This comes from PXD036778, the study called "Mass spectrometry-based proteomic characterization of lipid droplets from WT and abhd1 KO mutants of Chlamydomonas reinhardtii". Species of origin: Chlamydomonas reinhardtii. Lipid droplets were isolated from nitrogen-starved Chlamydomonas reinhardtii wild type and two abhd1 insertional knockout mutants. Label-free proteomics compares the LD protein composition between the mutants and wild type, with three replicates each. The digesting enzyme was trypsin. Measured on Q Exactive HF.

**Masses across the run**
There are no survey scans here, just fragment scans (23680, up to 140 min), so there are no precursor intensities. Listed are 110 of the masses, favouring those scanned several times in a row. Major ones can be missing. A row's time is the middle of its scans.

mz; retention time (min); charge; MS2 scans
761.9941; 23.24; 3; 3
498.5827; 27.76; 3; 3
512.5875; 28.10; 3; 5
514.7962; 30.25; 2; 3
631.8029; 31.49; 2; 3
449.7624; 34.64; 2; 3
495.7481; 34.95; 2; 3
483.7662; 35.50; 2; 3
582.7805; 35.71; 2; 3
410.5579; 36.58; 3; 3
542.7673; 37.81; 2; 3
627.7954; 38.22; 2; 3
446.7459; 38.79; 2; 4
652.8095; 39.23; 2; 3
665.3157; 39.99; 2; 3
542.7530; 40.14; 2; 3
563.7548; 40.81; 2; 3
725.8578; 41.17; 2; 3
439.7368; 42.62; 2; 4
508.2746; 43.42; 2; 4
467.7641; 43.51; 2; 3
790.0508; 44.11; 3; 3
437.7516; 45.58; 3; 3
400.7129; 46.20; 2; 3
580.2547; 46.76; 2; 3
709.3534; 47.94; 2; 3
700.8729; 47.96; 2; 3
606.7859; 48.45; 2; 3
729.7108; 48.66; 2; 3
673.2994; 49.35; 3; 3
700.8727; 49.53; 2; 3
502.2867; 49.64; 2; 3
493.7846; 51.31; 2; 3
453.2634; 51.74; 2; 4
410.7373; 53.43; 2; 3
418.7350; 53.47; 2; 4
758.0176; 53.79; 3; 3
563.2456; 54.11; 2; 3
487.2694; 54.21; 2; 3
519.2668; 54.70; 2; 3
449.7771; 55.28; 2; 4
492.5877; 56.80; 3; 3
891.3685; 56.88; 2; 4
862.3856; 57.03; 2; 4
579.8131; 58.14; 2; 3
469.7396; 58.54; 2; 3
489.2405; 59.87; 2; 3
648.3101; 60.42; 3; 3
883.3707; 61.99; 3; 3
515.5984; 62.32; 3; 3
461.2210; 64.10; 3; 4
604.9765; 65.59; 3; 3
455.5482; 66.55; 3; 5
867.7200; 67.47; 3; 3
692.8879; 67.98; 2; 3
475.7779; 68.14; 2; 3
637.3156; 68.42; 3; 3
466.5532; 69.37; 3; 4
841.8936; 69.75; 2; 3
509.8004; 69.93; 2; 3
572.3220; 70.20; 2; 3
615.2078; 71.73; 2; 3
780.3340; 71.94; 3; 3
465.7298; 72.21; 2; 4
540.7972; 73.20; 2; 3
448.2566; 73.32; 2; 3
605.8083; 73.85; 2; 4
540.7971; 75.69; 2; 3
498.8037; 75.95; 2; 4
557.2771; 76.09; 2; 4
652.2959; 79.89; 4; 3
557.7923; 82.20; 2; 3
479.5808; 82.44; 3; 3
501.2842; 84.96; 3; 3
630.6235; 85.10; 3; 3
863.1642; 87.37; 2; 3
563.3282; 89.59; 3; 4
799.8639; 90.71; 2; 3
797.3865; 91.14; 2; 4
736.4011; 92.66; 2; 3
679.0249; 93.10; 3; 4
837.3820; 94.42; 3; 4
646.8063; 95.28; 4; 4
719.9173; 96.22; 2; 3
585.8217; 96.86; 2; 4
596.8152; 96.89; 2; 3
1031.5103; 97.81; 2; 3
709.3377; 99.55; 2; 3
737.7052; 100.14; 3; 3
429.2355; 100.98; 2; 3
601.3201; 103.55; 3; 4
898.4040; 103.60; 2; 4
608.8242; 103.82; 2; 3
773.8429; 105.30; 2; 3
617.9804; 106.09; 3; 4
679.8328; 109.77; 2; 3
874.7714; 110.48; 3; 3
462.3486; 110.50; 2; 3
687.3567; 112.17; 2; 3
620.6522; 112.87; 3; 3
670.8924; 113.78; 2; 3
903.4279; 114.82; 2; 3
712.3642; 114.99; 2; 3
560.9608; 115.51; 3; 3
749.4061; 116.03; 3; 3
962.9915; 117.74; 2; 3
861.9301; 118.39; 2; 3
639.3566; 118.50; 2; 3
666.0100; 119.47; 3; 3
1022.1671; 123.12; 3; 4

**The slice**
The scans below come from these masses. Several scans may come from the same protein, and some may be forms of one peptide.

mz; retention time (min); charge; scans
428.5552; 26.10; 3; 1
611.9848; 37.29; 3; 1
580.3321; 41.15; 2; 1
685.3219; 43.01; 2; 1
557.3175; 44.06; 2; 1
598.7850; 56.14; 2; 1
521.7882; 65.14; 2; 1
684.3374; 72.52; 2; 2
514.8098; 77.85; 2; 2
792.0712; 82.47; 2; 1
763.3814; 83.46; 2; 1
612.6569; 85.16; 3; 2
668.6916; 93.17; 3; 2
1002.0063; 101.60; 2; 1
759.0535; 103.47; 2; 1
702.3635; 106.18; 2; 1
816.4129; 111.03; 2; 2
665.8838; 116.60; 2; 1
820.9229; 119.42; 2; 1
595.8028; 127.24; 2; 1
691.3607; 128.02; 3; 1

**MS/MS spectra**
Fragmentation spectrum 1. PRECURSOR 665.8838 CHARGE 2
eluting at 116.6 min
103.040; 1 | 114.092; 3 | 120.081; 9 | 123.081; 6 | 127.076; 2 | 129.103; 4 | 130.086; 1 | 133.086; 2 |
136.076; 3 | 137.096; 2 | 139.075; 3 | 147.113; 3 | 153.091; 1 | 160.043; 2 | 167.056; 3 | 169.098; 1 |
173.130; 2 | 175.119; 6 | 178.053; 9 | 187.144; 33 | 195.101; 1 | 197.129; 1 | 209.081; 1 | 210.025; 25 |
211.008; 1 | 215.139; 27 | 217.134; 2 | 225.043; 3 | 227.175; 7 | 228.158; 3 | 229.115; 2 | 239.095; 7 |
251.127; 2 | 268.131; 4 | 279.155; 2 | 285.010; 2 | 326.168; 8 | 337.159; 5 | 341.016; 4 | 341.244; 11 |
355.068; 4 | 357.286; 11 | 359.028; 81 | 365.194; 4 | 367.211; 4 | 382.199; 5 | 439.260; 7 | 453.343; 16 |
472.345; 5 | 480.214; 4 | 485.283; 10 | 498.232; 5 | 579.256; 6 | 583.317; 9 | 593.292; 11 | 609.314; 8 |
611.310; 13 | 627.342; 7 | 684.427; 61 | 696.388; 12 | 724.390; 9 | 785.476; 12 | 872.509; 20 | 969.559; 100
Marked peaks: 147.113 y1 +K | 472.345 y4 +LIV | 684.427 y6 +PD | 785.476 y7 +T | 872.509 y8 +S | 969.559 y9 +P | 485.283 y9^2+ | 215.139 b2 +TL | 129.103 y1-H2O | 130.086 y1-NH3 | 197.129 b2-H2O | 187.144 a2 | 227.175 int(LI) | 326.168 int(PDL) | 120.081 imm F
Candidates:
#1 TLFPSTPDLIVK - almost certain, 99%
Source protein: Chitin-binding type-2 domain-containing protein (CHLRE_08g363100v5, A0A2K3DGN6)

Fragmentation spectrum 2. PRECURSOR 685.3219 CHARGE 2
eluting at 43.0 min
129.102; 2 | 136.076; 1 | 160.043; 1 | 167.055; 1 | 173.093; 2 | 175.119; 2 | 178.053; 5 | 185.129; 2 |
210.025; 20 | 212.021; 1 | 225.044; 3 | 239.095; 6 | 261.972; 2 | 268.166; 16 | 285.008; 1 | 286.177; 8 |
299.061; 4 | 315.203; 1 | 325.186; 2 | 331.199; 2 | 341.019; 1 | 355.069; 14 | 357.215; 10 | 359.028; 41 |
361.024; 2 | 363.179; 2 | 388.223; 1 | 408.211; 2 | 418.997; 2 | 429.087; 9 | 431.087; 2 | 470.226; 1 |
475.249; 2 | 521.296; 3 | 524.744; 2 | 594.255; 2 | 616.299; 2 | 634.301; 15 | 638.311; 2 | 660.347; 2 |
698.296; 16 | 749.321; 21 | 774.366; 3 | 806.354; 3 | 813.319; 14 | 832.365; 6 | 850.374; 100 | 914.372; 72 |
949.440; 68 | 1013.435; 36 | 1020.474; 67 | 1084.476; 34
Marked peaks: 175.119 y1 +R | 363.179 y3 +GM | 698.296 y6 +TSM[+15.9949] | 813.319 y7 +D | 914.372 y8 +T | 1013.435 y9 +V | 1084.476 y10 +A | 173.093 b2 +AT | 286.177 b3 +I | 357.215 b4 +A | 634.301 y6-CH4SO | 749.321 y7-CH4SO | 850.374 y8-CH4SO | 949.440 y9-CH4SO | 1020.474 y10-CH4SO | 268.166 b3-H2O
Candidates:
#1 ATIAVTDTSM[+15.9949]GMR - highly likely, 85%
#2 ATIAVTDTSMGM[+15.9949]R - less likely, 5%
Same sequence; the site is what is uncertain.
Source protein: Chitin-binding type-2 domain-containing protein (CHLRE_08g363100v5, A0A2K3DGN6)

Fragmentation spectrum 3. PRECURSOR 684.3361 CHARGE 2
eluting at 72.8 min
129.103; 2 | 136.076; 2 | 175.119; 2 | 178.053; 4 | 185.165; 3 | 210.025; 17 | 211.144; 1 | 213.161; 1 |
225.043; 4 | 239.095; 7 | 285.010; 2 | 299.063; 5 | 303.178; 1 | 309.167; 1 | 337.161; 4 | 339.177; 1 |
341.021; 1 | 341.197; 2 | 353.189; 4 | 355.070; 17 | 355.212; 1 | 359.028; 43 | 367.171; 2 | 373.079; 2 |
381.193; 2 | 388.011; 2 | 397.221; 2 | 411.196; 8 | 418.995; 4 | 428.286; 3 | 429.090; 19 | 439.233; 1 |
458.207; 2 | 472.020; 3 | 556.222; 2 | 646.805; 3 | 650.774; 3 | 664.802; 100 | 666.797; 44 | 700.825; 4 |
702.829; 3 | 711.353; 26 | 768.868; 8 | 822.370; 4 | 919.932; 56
Marked peaks: none
Candidates: no confident match

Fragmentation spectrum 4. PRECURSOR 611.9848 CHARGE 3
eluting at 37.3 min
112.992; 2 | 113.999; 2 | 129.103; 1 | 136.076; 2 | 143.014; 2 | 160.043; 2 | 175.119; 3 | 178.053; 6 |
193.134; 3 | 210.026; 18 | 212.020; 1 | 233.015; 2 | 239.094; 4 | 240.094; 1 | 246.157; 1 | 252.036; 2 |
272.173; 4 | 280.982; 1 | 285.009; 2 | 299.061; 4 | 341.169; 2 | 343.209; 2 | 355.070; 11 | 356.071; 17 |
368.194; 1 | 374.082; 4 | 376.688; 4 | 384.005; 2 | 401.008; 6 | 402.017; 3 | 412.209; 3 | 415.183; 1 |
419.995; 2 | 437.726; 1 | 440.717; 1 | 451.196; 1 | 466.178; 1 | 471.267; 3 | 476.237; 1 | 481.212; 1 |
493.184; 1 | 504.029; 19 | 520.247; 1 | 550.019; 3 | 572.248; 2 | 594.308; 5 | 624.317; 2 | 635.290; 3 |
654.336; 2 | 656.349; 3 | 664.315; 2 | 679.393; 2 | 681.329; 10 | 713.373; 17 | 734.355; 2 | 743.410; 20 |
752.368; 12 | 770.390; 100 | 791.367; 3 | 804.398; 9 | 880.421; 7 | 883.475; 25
Marked peaks: 175.119 y1 +R | 272.173 y2 +P | 343.209 y3 +A | 471.267 y4 +Q | 656.349 y6 +GQ | 713.373 y7 +G | 770.390 y8 +G | 883.475 y9 +I | 624.317 b8 | 681.329 b9 +G | 752.368 b10 +A | 880.421 b12 +AG | 734.355 b10-H2O
Candidates:
#1 VQGGPGAGGAAGAIGGGQQAPR - almost certain, 99%
Source protein: ER membrane protein complex subunit 7 beta-sandwich domain-containing protein (CHLRE_07g340650v5, A8ITL8)

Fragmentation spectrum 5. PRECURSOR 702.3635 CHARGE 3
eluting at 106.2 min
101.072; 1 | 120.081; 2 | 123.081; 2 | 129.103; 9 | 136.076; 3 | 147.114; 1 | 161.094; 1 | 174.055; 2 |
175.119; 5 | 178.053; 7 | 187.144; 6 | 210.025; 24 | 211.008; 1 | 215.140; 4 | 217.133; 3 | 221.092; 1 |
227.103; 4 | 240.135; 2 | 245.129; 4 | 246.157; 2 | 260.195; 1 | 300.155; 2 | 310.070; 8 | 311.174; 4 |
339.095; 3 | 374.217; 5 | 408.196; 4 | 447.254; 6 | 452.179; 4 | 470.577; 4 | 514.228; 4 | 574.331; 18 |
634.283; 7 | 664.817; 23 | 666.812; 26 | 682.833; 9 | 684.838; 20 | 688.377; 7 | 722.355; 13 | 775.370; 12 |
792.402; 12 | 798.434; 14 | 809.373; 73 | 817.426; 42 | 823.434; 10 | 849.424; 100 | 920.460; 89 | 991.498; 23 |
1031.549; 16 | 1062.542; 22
Marked peaks: 175.119 y1 +R | 246.157 y2 +A | 374.217 y3 +Q | 574.331 y5 +SL | 792.402 y6 +W[+31.9898] | 849.424 y7 +G | 920.460 y8 +A | 991.498 y9 +A | 1062.542 y10 +A | 775.370 y6-NH3 | 217.133 int(PF-CO) | 227.103 int(PE) | 240.135 int(PAA) | 245.129 int(PF) | 311.174 int(PAAA) | 408.196 int(PFY) | 101.072 imm Q | 120.081 imm F | 136.076 imm Y
Candidates:
#1 LKPFYPEPAAAAGW[+31.9898]SLQAR - highly likely, 90%
Source protein: Uncharacterized protein (CHLRE_02g079800v5, A0A2K3E0I6)

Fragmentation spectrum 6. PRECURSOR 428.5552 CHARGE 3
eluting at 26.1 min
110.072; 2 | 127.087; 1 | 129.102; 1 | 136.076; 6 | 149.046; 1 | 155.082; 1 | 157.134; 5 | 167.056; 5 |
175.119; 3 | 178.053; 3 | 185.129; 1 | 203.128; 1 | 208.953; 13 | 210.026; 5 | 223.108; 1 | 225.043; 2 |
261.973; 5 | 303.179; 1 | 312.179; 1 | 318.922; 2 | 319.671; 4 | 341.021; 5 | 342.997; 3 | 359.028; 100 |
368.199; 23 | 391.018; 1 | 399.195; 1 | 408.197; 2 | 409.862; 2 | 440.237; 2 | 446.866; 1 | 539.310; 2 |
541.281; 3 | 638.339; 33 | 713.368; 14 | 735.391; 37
Marked peaks: 175.119 y1 +R | 303.179 y3 +GA | 440.237 y4 +H | 541.281 y5 +T | 638.339 y6 +P | 319.671 y6^2+ | 735.391 y7 +P | 368.199 y7^2+ | 185.129 b2 +AL | 157.134 a2 | 110.072 imm H | 136.076 imm Y
Candidates:
#1 ALYSNPPTHGAR - almost certain, 99%
Source protein: Aspartate aminotransferase (CHLRE_02g097900v5, A8I263)

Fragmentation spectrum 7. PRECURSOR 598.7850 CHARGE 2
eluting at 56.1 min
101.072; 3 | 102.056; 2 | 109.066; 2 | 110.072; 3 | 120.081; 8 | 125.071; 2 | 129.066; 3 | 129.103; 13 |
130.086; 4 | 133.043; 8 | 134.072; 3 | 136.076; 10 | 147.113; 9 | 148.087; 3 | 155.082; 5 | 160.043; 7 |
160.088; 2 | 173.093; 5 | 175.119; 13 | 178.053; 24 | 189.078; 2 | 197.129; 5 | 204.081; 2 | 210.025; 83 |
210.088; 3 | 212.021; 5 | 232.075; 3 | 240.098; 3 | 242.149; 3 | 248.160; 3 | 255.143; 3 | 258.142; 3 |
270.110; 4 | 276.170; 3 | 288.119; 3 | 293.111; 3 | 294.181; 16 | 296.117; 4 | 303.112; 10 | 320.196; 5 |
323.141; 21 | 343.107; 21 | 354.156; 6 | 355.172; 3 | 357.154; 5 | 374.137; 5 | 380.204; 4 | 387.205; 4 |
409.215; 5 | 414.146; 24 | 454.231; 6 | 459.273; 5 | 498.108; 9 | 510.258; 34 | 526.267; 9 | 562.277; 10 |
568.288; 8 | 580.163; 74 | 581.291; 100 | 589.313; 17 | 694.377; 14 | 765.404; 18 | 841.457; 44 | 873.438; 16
Marked peaks: 147.113 y1 +K | 294.181 y2 +F | 409.215 y3 +D | 510.258 y4 +T | 581.291 y5 +A | 694.377 y6 +I | 765.404 y7 +A | 129.103 y1-H2O | 130.086 y1-NH3 | 276.170 y2-H2O | 343.107 b3-H2O | 414.146 b4-H2O | 102.056 a1 | 173.093 a2 | 270.110 int(ATD-H2O) | 288.119 int(ATD) | 303.112 int(AC[+57.0215]A) | 120.081 imm F | 133.043 imm C(cam)
Candidates:
#1 EAC[+57.0215]AAIATDFK - almost certain, 99%
Source protein: Ysc84 actin-binding domain-containing protein (CHLRE_12g541400v5, A0A2K3D6V9)

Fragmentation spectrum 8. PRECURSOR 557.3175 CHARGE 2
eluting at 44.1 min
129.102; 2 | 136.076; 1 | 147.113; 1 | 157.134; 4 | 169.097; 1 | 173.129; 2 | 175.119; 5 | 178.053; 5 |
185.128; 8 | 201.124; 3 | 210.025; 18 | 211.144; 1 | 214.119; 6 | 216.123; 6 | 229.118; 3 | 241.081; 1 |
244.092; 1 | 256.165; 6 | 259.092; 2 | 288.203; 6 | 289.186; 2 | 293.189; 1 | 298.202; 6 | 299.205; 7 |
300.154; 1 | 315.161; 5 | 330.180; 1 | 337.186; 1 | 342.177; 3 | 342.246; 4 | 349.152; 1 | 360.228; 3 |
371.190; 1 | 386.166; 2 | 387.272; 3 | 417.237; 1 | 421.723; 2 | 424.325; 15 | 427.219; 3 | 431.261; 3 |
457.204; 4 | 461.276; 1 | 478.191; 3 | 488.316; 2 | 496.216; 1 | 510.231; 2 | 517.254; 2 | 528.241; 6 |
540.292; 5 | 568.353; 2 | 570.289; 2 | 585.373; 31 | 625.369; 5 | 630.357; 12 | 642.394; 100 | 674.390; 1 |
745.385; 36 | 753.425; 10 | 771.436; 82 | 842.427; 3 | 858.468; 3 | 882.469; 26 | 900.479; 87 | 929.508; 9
Marked peaks: 147.113 y1 +K | 289.186 y3 +AA | 360.228 y4 +A | 431.261 y5 +A | 630.357 y8 +AGA | 745.385 y9 +D | 858.468 y10 +I | 929.508 y11 +A | 185.128 b2 +LA | 256.165 b3 +A | 129.102 y1-H2O | 201.124 y2-NH3 | 157.134 a2
Candidates:
#1 LAAIDAGAAAAAK - almost certain, 99%
Source protein: CAAX prenyl protease (CHLRE_07g356150v5, A0A2K3DLM4)

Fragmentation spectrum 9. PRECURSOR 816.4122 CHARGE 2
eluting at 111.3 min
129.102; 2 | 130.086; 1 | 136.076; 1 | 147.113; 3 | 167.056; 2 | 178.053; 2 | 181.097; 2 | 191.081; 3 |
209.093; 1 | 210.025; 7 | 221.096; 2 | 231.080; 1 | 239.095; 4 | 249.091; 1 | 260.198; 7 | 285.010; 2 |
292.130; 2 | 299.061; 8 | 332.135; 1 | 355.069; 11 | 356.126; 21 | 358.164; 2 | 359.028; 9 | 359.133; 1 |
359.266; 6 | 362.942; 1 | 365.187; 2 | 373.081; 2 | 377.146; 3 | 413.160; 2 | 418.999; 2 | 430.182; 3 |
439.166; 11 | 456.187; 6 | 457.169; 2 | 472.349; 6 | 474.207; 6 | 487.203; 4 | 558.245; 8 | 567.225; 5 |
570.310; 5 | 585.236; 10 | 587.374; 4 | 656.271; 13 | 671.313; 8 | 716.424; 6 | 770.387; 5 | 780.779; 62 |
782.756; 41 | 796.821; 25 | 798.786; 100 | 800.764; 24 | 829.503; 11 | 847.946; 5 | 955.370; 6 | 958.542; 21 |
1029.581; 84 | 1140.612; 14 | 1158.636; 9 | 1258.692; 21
Marked peaks: 147.113 y1 +K | 260.198 y2 +L | 359.266 y3 +V | 472.349 y4 +L | 587.374 y5 +D | 716.424 y6 +E | 829.503 y7 +I | 958.542 y8 +E | 1029.581 y9 +A | 1258.692 y11 +TQ | 129.102 y1-H2O | 130.086 y1-NH3 | 1140.612 y10-NH3 | 209.093 b2-H2O | 356.126 b3-H2O | 585.236 b5-H2O | 656.271 b6-H2O | 358.164 int(IED) | 377.146 int(M[+15.9949]TQ) | 487.203 int(EIED)
Candidates:
#1 EPM[+15.9949]TQAEIEDLVLK - almost certain, 99%
Source protein: Uridine 5'-monophosphate synthase (CHLRE_01g048950v5, A0A2K3E7W9)

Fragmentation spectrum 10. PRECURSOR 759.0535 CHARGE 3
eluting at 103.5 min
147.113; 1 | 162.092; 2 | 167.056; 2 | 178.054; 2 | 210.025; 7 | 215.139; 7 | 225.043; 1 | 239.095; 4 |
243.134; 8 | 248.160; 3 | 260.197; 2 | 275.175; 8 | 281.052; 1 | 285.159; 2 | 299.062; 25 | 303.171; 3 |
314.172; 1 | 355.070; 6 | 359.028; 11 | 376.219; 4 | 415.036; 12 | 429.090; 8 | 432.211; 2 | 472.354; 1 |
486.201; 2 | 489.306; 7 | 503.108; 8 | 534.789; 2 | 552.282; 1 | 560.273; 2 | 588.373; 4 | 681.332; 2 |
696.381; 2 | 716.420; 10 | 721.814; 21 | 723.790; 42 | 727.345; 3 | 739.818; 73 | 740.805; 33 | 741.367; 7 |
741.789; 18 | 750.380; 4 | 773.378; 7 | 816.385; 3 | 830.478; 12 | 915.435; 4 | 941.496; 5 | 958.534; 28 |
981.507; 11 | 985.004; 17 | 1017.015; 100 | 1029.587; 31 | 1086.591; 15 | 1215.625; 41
Relative to scan 9, this peptide measures about 643.33 Da heavier. Recurring here: that scan's y1, y2, y4, y6, y8 and y9.
Marked peaks: 147.113 y1 +K | 260.197 y2 +L | 472.354 y4 +LV | 716.420 y6 +ED | 958.534 y8 +EI | 1029.587 y9 +A | 981.507 y17^2+ | 1017.015 y18^2+ +A | 243.134 b2 +LE | 314.172 b3 +A | 773.378 b7 | 215.139 a2
Candidates:
#1 LEASSREPM[+15.9949]TQAEIEDLVLK - highly likely, 90%
Source protein: Uridine 5'-monophosphate synthase (CHLRE_01g048950v5, A0A2K3E7W9)

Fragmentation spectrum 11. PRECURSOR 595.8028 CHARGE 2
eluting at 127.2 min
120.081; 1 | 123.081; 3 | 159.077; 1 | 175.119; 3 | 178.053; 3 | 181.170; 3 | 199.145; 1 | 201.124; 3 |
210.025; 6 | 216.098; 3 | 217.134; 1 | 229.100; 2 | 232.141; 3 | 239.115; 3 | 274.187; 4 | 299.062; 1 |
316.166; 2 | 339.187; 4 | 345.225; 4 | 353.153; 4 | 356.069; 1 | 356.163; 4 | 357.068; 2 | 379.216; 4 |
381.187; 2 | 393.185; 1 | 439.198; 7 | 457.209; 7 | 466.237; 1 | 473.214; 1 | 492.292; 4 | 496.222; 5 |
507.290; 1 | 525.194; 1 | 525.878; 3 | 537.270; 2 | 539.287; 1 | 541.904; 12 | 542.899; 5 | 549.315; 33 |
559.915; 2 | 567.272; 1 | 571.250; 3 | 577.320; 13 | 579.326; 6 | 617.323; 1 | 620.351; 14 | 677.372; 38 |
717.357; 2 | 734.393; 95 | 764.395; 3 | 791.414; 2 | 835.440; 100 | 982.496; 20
Marked peaks: none
Candidates: no reliable match

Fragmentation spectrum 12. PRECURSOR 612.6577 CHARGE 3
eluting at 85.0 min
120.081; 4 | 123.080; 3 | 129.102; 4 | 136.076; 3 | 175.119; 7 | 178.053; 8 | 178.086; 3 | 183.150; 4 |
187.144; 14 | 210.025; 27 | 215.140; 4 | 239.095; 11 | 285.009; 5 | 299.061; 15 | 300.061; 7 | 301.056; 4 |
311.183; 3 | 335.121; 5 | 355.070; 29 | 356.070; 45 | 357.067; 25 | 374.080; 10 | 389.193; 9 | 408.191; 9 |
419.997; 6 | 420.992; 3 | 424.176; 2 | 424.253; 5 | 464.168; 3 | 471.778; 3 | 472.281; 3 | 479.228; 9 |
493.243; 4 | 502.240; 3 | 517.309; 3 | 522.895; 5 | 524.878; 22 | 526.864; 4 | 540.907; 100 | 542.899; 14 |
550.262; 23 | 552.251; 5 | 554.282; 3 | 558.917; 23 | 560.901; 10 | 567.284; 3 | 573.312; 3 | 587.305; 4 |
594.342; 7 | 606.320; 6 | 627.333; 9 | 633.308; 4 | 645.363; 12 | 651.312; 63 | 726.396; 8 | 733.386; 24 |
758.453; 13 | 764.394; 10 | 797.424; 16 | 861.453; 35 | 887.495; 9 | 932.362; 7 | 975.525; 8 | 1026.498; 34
Marked peaks: 408.191 y3 +C[+57.0215]TK | 479.228 y4 +A | 550.262 y5 +A | 651.312 y6 +T | 764.394 y7 +I | 861.453 y8 +P | 215.140 b2 +TL | 733.386 b6 | 975.525 b8 +IE | 129.102 y1-H2O | 633.308 y6-H2O | 187.144 a2 | 120.081 imm F
Candidates:
#1 TLQDKFIEPITAAC[+57.0215]TK - almost certain, 99%
Source protein: Chitin-binding type-2 domain-containing protein (CHLRE_08g363100v5, A0A2K3DGN6)

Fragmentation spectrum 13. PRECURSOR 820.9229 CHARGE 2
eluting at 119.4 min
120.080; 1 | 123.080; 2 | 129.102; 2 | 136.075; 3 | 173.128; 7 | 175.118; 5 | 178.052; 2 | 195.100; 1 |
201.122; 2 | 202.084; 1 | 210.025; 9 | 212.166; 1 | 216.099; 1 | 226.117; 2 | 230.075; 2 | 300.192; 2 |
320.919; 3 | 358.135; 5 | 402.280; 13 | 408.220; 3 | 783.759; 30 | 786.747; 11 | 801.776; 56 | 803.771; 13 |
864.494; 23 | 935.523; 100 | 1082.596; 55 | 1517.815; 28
Marked peaks: none
Candidates: unidentified

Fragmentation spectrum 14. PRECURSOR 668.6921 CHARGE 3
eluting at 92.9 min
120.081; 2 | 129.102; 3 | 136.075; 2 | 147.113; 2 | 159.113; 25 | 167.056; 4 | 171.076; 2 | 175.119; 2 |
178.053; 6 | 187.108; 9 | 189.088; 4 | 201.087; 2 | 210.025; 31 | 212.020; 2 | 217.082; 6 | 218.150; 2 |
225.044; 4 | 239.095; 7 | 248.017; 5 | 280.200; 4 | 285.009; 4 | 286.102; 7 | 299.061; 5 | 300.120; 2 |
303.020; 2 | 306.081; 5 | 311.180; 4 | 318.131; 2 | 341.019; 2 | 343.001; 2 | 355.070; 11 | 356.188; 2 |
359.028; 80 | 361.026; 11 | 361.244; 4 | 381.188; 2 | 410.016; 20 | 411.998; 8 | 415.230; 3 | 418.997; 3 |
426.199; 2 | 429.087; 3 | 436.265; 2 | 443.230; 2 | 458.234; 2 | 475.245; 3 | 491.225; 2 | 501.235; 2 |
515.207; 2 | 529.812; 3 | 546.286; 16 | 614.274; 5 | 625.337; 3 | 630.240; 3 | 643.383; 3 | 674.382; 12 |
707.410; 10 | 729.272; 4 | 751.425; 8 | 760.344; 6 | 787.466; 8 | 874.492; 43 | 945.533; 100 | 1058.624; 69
Marked peaks: 147.113 y1 +K | 218.150 y2 +A | 475.245 y4 +EQ | 546.286 y5 +A | 674.382 y6 +K | 787.466 y7 +L | 874.492 y8 +S | 945.533 y9 +A | 1058.624 y10 +L | 529.812 y10^2+ | 643.383 y12^2+ +NL | 707.410 y14^2+ +GA | 187.108 b2 +SV | 129.102 y1-H2O | 159.113 a2 | 171.076 int(TS-H2O) | 189.088 int(TS) | 201.087 int(AE) | 217.082 int(SE) | 300.120 int(SET-H2O) | 318.131 int(SET)
Candidates:
#1 SVSETSGANLLASLKAEQAK - almost certain, 99%
Source protein: Uncharacterized protein (CHLRE_02g079800v5, A0A2K3E0I6)

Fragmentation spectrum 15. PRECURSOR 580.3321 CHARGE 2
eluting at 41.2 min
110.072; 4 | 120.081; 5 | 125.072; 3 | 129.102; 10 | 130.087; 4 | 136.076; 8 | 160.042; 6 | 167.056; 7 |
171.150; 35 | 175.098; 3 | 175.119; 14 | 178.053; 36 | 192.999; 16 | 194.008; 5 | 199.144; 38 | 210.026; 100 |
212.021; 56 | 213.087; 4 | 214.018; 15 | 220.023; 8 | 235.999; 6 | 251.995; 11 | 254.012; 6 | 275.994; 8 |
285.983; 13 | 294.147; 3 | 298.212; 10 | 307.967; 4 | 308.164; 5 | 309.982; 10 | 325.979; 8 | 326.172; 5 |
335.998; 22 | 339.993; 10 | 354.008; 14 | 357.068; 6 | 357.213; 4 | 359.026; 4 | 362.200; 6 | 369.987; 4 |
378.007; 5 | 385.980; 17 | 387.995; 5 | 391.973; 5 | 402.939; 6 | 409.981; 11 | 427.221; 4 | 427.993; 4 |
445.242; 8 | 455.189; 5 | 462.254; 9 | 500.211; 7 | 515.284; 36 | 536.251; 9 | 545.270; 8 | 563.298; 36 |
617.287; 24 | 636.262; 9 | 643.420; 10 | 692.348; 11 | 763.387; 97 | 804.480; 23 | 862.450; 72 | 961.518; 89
Marked peaks: 462.254 y4 | 563.298 y5 +T | 692.348 y6 +E | 763.387 y7 +A | 862.450 y8 +V | 961.518 y9 +V | 199.144 b2 +VV | 298.212 b3 +V | 129.102 y1-H2O | 130.087 y1-NH3 | 357.213 y3-H2O | 171.150 a2
Candidates:
#1 VVVVAETSEVK - almost certain, 99%
Source protein: Uncharacterized protein (CHLRE_07g340200v5, A8ITK6)

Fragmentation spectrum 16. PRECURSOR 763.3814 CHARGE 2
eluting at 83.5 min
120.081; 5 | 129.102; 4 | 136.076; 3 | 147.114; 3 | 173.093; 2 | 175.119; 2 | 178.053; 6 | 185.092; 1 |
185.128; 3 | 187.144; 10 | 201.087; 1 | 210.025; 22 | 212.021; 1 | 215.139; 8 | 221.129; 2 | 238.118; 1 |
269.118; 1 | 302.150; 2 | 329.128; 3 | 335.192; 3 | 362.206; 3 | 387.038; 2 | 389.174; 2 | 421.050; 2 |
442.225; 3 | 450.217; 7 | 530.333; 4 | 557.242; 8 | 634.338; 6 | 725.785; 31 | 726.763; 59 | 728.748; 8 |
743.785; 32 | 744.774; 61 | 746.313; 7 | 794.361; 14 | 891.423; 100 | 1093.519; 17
Marked peaks: 147.114 y1 +K | 335.192 y3 +ST | 450.217 y4 +D | 634.338 y6 +AL | 794.361 y7 +C[+57.0215] | 891.423 y8 +P | 1093.519 y10 +TT | 215.139 b2 +TL | 362.206 b3 +F | 129.102 y1-H2O | 389.174 y7-NH3^2+ | 187.144 a2 | 329.128 int(PC[+57.0215]A) | 120.081 imm F
Candidates:
#1 TLFATTPC[+57.0215]ALDSTK - almost certain, 99%
Source protein: Uncharacterized protein (CHLRE_18g750047v5, A0A2K3CNK7)

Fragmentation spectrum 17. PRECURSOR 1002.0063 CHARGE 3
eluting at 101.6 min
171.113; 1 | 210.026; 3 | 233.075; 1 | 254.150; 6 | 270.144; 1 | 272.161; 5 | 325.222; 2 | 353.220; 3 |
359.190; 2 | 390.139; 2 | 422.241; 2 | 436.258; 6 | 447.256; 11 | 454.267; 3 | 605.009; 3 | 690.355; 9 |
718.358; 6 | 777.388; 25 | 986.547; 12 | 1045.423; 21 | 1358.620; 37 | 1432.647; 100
Marked peaks: none
Candidates: unidentified

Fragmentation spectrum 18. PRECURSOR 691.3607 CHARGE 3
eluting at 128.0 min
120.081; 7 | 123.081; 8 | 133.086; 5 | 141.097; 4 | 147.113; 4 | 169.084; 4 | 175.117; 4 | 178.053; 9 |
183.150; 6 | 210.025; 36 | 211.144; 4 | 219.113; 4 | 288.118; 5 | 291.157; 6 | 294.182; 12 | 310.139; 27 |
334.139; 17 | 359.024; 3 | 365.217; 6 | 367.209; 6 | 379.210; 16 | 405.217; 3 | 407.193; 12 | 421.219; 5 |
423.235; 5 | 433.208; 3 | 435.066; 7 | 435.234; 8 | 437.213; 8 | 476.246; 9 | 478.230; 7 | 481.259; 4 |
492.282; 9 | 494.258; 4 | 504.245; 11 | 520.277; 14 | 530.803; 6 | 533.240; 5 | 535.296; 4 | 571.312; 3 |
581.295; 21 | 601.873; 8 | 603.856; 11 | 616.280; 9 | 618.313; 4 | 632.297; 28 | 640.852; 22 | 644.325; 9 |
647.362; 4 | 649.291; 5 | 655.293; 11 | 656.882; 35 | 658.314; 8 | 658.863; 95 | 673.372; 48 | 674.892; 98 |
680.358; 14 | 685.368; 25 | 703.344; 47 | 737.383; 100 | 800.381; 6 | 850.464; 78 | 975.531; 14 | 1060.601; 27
Marked peaks: 147.113 y1 +K | 294.182 y2 +F | 365.217 y3 +A | 494.258 y4 +E | 581.295 y5 +S | 680.358 y6 +V | 737.383 y7 +G | 850.464 y8 +L | 1060.601 y10 +PI | 530.803 y10^2+ | 685.368 y13^2+ +PPD | 219.113 b2 +FA | 334.139 b3 +D | 433.208 b4 +V | 504.245 b5 +A | 632.297 b6 +Q | 703.344 b7 +A | 800.381 b8 +P | 476.246 y4-H2O | 183.150 int(PI-CO) | 211.144 int(PI) | 288.118 int(SEA) | 310.139 int(PPD) | 407.193 int(PPDP) | 520.277 int(PPDPI) | 120.081 imm F
Candidates:
#1 FADVAQAPPDPILGVSEAFK - almost certain, 99%
Source protein: Aspartate aminotransferase (CHLRE_02g097900v5, A8I263)

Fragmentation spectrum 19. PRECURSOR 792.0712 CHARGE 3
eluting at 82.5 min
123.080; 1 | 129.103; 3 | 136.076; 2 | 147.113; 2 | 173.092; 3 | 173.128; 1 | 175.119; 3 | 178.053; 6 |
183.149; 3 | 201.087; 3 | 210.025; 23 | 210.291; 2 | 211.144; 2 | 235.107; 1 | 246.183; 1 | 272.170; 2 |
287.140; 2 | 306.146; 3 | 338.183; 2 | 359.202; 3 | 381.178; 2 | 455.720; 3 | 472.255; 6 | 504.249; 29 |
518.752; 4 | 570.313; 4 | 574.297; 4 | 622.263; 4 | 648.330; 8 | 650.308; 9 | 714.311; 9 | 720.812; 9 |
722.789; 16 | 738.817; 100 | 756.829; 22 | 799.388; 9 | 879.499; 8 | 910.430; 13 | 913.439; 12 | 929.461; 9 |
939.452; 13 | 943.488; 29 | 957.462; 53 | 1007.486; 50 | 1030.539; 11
Marked peaks: 147.113 y1 +K | 381.178 y3 +M[+15.9949]S | 714.311 y6 +VM[+15.9949]S | 910.430 y8 +PV | 455.720 y8^2+ | 1007.486 y9 +P | 504.249 y9^2+ | 799.388 b7 | 957.462 b9 +GT | 129.103 y1-H2O | 943.488 y9-CH4SO | 939.452 b9-H2O | 518.752 b10-H2O^2+ | 929.461 a9
Candidates:
#1 VLGREEDGTPILSPPVVM[+15.9949]SM[+15.9949]SK - highly likely, 90%
Source protein: Ysc84 actin-binding domain-containing protein (CHLRE_12g541400v5, A0A2K3D6V9)

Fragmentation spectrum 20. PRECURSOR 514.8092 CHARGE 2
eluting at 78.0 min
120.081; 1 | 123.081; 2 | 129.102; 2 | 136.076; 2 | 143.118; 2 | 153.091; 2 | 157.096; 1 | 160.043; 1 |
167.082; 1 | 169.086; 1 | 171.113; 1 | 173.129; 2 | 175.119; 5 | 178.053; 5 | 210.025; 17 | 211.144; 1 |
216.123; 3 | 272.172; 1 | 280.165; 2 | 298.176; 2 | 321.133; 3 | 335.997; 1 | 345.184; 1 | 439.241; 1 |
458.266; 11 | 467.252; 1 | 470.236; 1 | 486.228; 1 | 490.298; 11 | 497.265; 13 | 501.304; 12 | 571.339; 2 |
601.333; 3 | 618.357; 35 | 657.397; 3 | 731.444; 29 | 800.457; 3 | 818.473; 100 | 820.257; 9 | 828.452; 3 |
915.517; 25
Marked peaks: 175.119 y1 +R | 490.298 y4 +TLT | 618.357 y5 +Q | 731.444 y6 +I | 818.473 y7 +S | 915.517 y8 +P | 458.266 y8^2+ | 211.144 b2 +LP | 298.176 b3 +S | 601.333 y5-NH3 | 800.457 y7-H2O | 280.165 b3-H2O
Candidates:
#1 LPSIQTLTR - almost certain, 99%
Source protein: Mitochondrial ubiquinol-cytochrome c oxidoreductase subunit 10 (CHLRE_09g409150v5, A8J4K5)

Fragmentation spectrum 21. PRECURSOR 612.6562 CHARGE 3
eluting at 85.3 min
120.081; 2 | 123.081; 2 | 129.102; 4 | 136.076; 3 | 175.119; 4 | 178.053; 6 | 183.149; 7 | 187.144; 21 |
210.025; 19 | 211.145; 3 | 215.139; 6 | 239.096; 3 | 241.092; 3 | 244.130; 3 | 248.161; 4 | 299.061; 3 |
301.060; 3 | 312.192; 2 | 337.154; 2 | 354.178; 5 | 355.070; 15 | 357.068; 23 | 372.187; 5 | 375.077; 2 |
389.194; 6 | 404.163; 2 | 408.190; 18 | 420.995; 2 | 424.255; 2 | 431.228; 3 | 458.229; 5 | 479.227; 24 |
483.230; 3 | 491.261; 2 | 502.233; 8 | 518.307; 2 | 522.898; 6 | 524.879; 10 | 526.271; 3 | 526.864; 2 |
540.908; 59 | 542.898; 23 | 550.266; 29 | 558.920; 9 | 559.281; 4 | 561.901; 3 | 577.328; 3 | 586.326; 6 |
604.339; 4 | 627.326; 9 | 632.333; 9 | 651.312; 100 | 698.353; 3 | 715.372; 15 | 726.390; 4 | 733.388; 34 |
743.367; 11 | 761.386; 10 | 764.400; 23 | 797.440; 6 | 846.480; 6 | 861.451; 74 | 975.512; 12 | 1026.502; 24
Same precursor as scan 12 and at about the same time. The peaks in common include that scan's b6, b8, y3, y4, y5, y6, y7 and y8.
Marked peaks: 248.161 y2 +TK | 408.190 y3 +C[+57.0215] | 479.227 y4 +A | 550.266 y5 +A | 651.312 y6 +T | 764.400 y7 +I | 861.451 y8 +P | 431.228 y8^2+ | 215.139 b2 +TL | 458.229 b4 +QD | 586.326 b5 +K | 733.388 b6 +F | 846.480 b7 +I | 975.512 b8 +E | 129.102 y1-H2O | 715.372 b6-H2O | 187.144 a2 | 183.149 int(PI-CO) | 211.145 int(PI) | 244.130 int(DK) | 312.192 int(PIT) | 372.187 int(QDK) | 404.163 int(TAAC[+57.0215]) | 120.081 imm F
Candidates:
#1 TLQDKFIEPITAAC[+57.0215]TK - almost certain, 99%
Source protein: Chitin-binding type-2 domain-containing protein (CHLRE_08g363100v5, A0A2K3DGN6)

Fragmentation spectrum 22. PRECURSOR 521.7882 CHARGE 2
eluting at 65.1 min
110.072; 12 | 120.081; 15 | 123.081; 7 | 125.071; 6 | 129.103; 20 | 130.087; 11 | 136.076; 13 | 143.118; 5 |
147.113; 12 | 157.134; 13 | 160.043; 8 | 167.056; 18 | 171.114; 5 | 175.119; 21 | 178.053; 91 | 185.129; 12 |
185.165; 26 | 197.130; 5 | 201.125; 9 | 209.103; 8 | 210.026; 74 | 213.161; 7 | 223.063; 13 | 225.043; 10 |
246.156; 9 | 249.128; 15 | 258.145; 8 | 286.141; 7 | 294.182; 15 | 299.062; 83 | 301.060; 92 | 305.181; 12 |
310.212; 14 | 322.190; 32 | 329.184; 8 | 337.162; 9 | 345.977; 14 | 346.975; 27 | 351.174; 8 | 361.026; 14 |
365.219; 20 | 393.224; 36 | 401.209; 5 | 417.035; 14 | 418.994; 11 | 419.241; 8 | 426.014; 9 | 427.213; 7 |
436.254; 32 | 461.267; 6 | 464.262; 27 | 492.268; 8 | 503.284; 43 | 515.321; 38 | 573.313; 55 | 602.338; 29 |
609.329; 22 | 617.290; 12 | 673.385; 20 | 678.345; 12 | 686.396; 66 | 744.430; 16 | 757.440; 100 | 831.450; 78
Marked peaks: 147.113 y1 +K | 294.182 y2 +F | 365.219 y3 +A | 436.254 y4 +A | 573.313 y5 +H | 686.396 y6 +L | 757.440 y7 +A | 286.141 b3 +N[+0.9840]GL | 678.345 b7 | 129.103 y1-H2O | 130.087 y1-NH3 | 258.145 a3 | 322.190 int(ALH) | 393.224 int(ALHA) | 427.213 int(HAAF) | 110.072 imm H | 120.081 imm F
Candidates:
#1 N[+0.9840]GLALHAAFK - highly likely, 95%
Source protein: Uridine 5'-monophosphate synthase (CHLRE_01g048950v5, A0A2K3E7W9)

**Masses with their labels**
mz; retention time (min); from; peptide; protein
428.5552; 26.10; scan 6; ALYSNPPTHGAR; Aspartate aminotransferase (A8I263)
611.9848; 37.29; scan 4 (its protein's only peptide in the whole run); VQGGPGAGGAAGAIGGGQQAPR; ER membrane protein complex subunit 7 beta-sandwich domain-containing protein (A8ITL8) (rests on one peptide)
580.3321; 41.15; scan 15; VVVVAETSEVK; Uncharacterized protein (A8ITK6)
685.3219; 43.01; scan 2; ATIAVTDTSM[+15.9949]GMR (site uncertain); Chitin-binding type-2 domain-containing protein (A0A2K3DGN6)
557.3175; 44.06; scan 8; LAAIDAGAAAAAK; CAAX prenyl protease (A0A2K3DLM4)
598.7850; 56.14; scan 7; EAC[+57.0215]AAIATDFK; Ysc84 actin-binding domain-containing protein (A0A2K3D6V9)
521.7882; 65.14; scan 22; N[+0.9840]GLALHAAFK; Uridine 5'-monophosphate synthase (A0A2K3E7W9)
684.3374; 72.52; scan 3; unknown; -
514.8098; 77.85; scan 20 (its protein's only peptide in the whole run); LPSIQTLTR; Mitochondrial ubiquinol-cytochrome c oxidoreductase subunit 10 (A8J4K5) (rests on one peptide)
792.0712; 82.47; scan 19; VLGREEDGTPILSPPVVM[+15.9949]SM[+15.9949]SK; Ysc84 actin-binding domain-containing protein (A0A2K3D6V9)
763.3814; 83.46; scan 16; TLFATTPC[+57.0215]ALDSTK; Uncharacterized protein (A0A2K3CNK7)
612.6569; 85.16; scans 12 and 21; TLQDKFIEPITAAC[+57.0215]TK; Chitin-binding type-2 domain-containing protein (A0A2K3DGN6)
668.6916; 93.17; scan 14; SVSETSGANLLASLKAEQAK; Uncharacterized protein (A0A2K3E0I6)
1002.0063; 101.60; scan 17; unknown; -
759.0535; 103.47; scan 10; LEASSREPM[+15.9949]TQAEIEDLVLK; Uridine 5'-monophosphate synthase (A0A2K3E7W9)
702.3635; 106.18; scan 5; LKPFYPEPAAAAGW[+31.9898]SLQAR; Uncharacterized protein (A0A2K3E0I6)
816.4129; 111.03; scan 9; EPM[+15.9949]TQAEIEDLVLK; Uridine 5'-monophosphate synthase (A0A2K3E7W9)
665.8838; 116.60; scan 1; TLFPSTPDLIVK; Chitin-binding type-2 domain-containing protein (A0A2K3DGN6)
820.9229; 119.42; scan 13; unknown; -
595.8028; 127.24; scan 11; unknown; -
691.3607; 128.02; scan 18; FADVAQAPPDPILGVSEAFK; Aspartate aminotransferase (A8I263)

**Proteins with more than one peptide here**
- Scans 1, 2, 12 and 21: 3 peptides of Chitin-binding type-2 domain-containing protein (CHLRE_08g363100v5, A0A2K3DGN6). These scans cover residues 149-161, 661-672 and 1049-1064 of its 1838 residues.
- Scans 5 and 14: 2 peptides of Uncharacterized protein (CHLRE_02g079800v5, A0A2K3E0I6). These scans cover residues 37-75 of its 150 residues.
- Scans 6 and 18: 2 peptides of Aspartate aminotransferase (CHLRE_02g097900v5, A8I263). These scans cover residues 30-49 and 310-321 of its 428 residues.
- Scans 7 and 19: 2 peptides of Ysc84 actin-binding domain-containing protein (CHLRE_12g541400v5, A0A2K3D6V9). These scans cover residues 67-88 and 219-229 of its 234 residues.
- Scans 9, 10 and 22: 3 peptides of Uridine 5'-monophosphate synthase (CHLRE_01g048950v5, A0A2K3E7W9). These scans cover residues 25-44 and 194-203 of its 514 residues.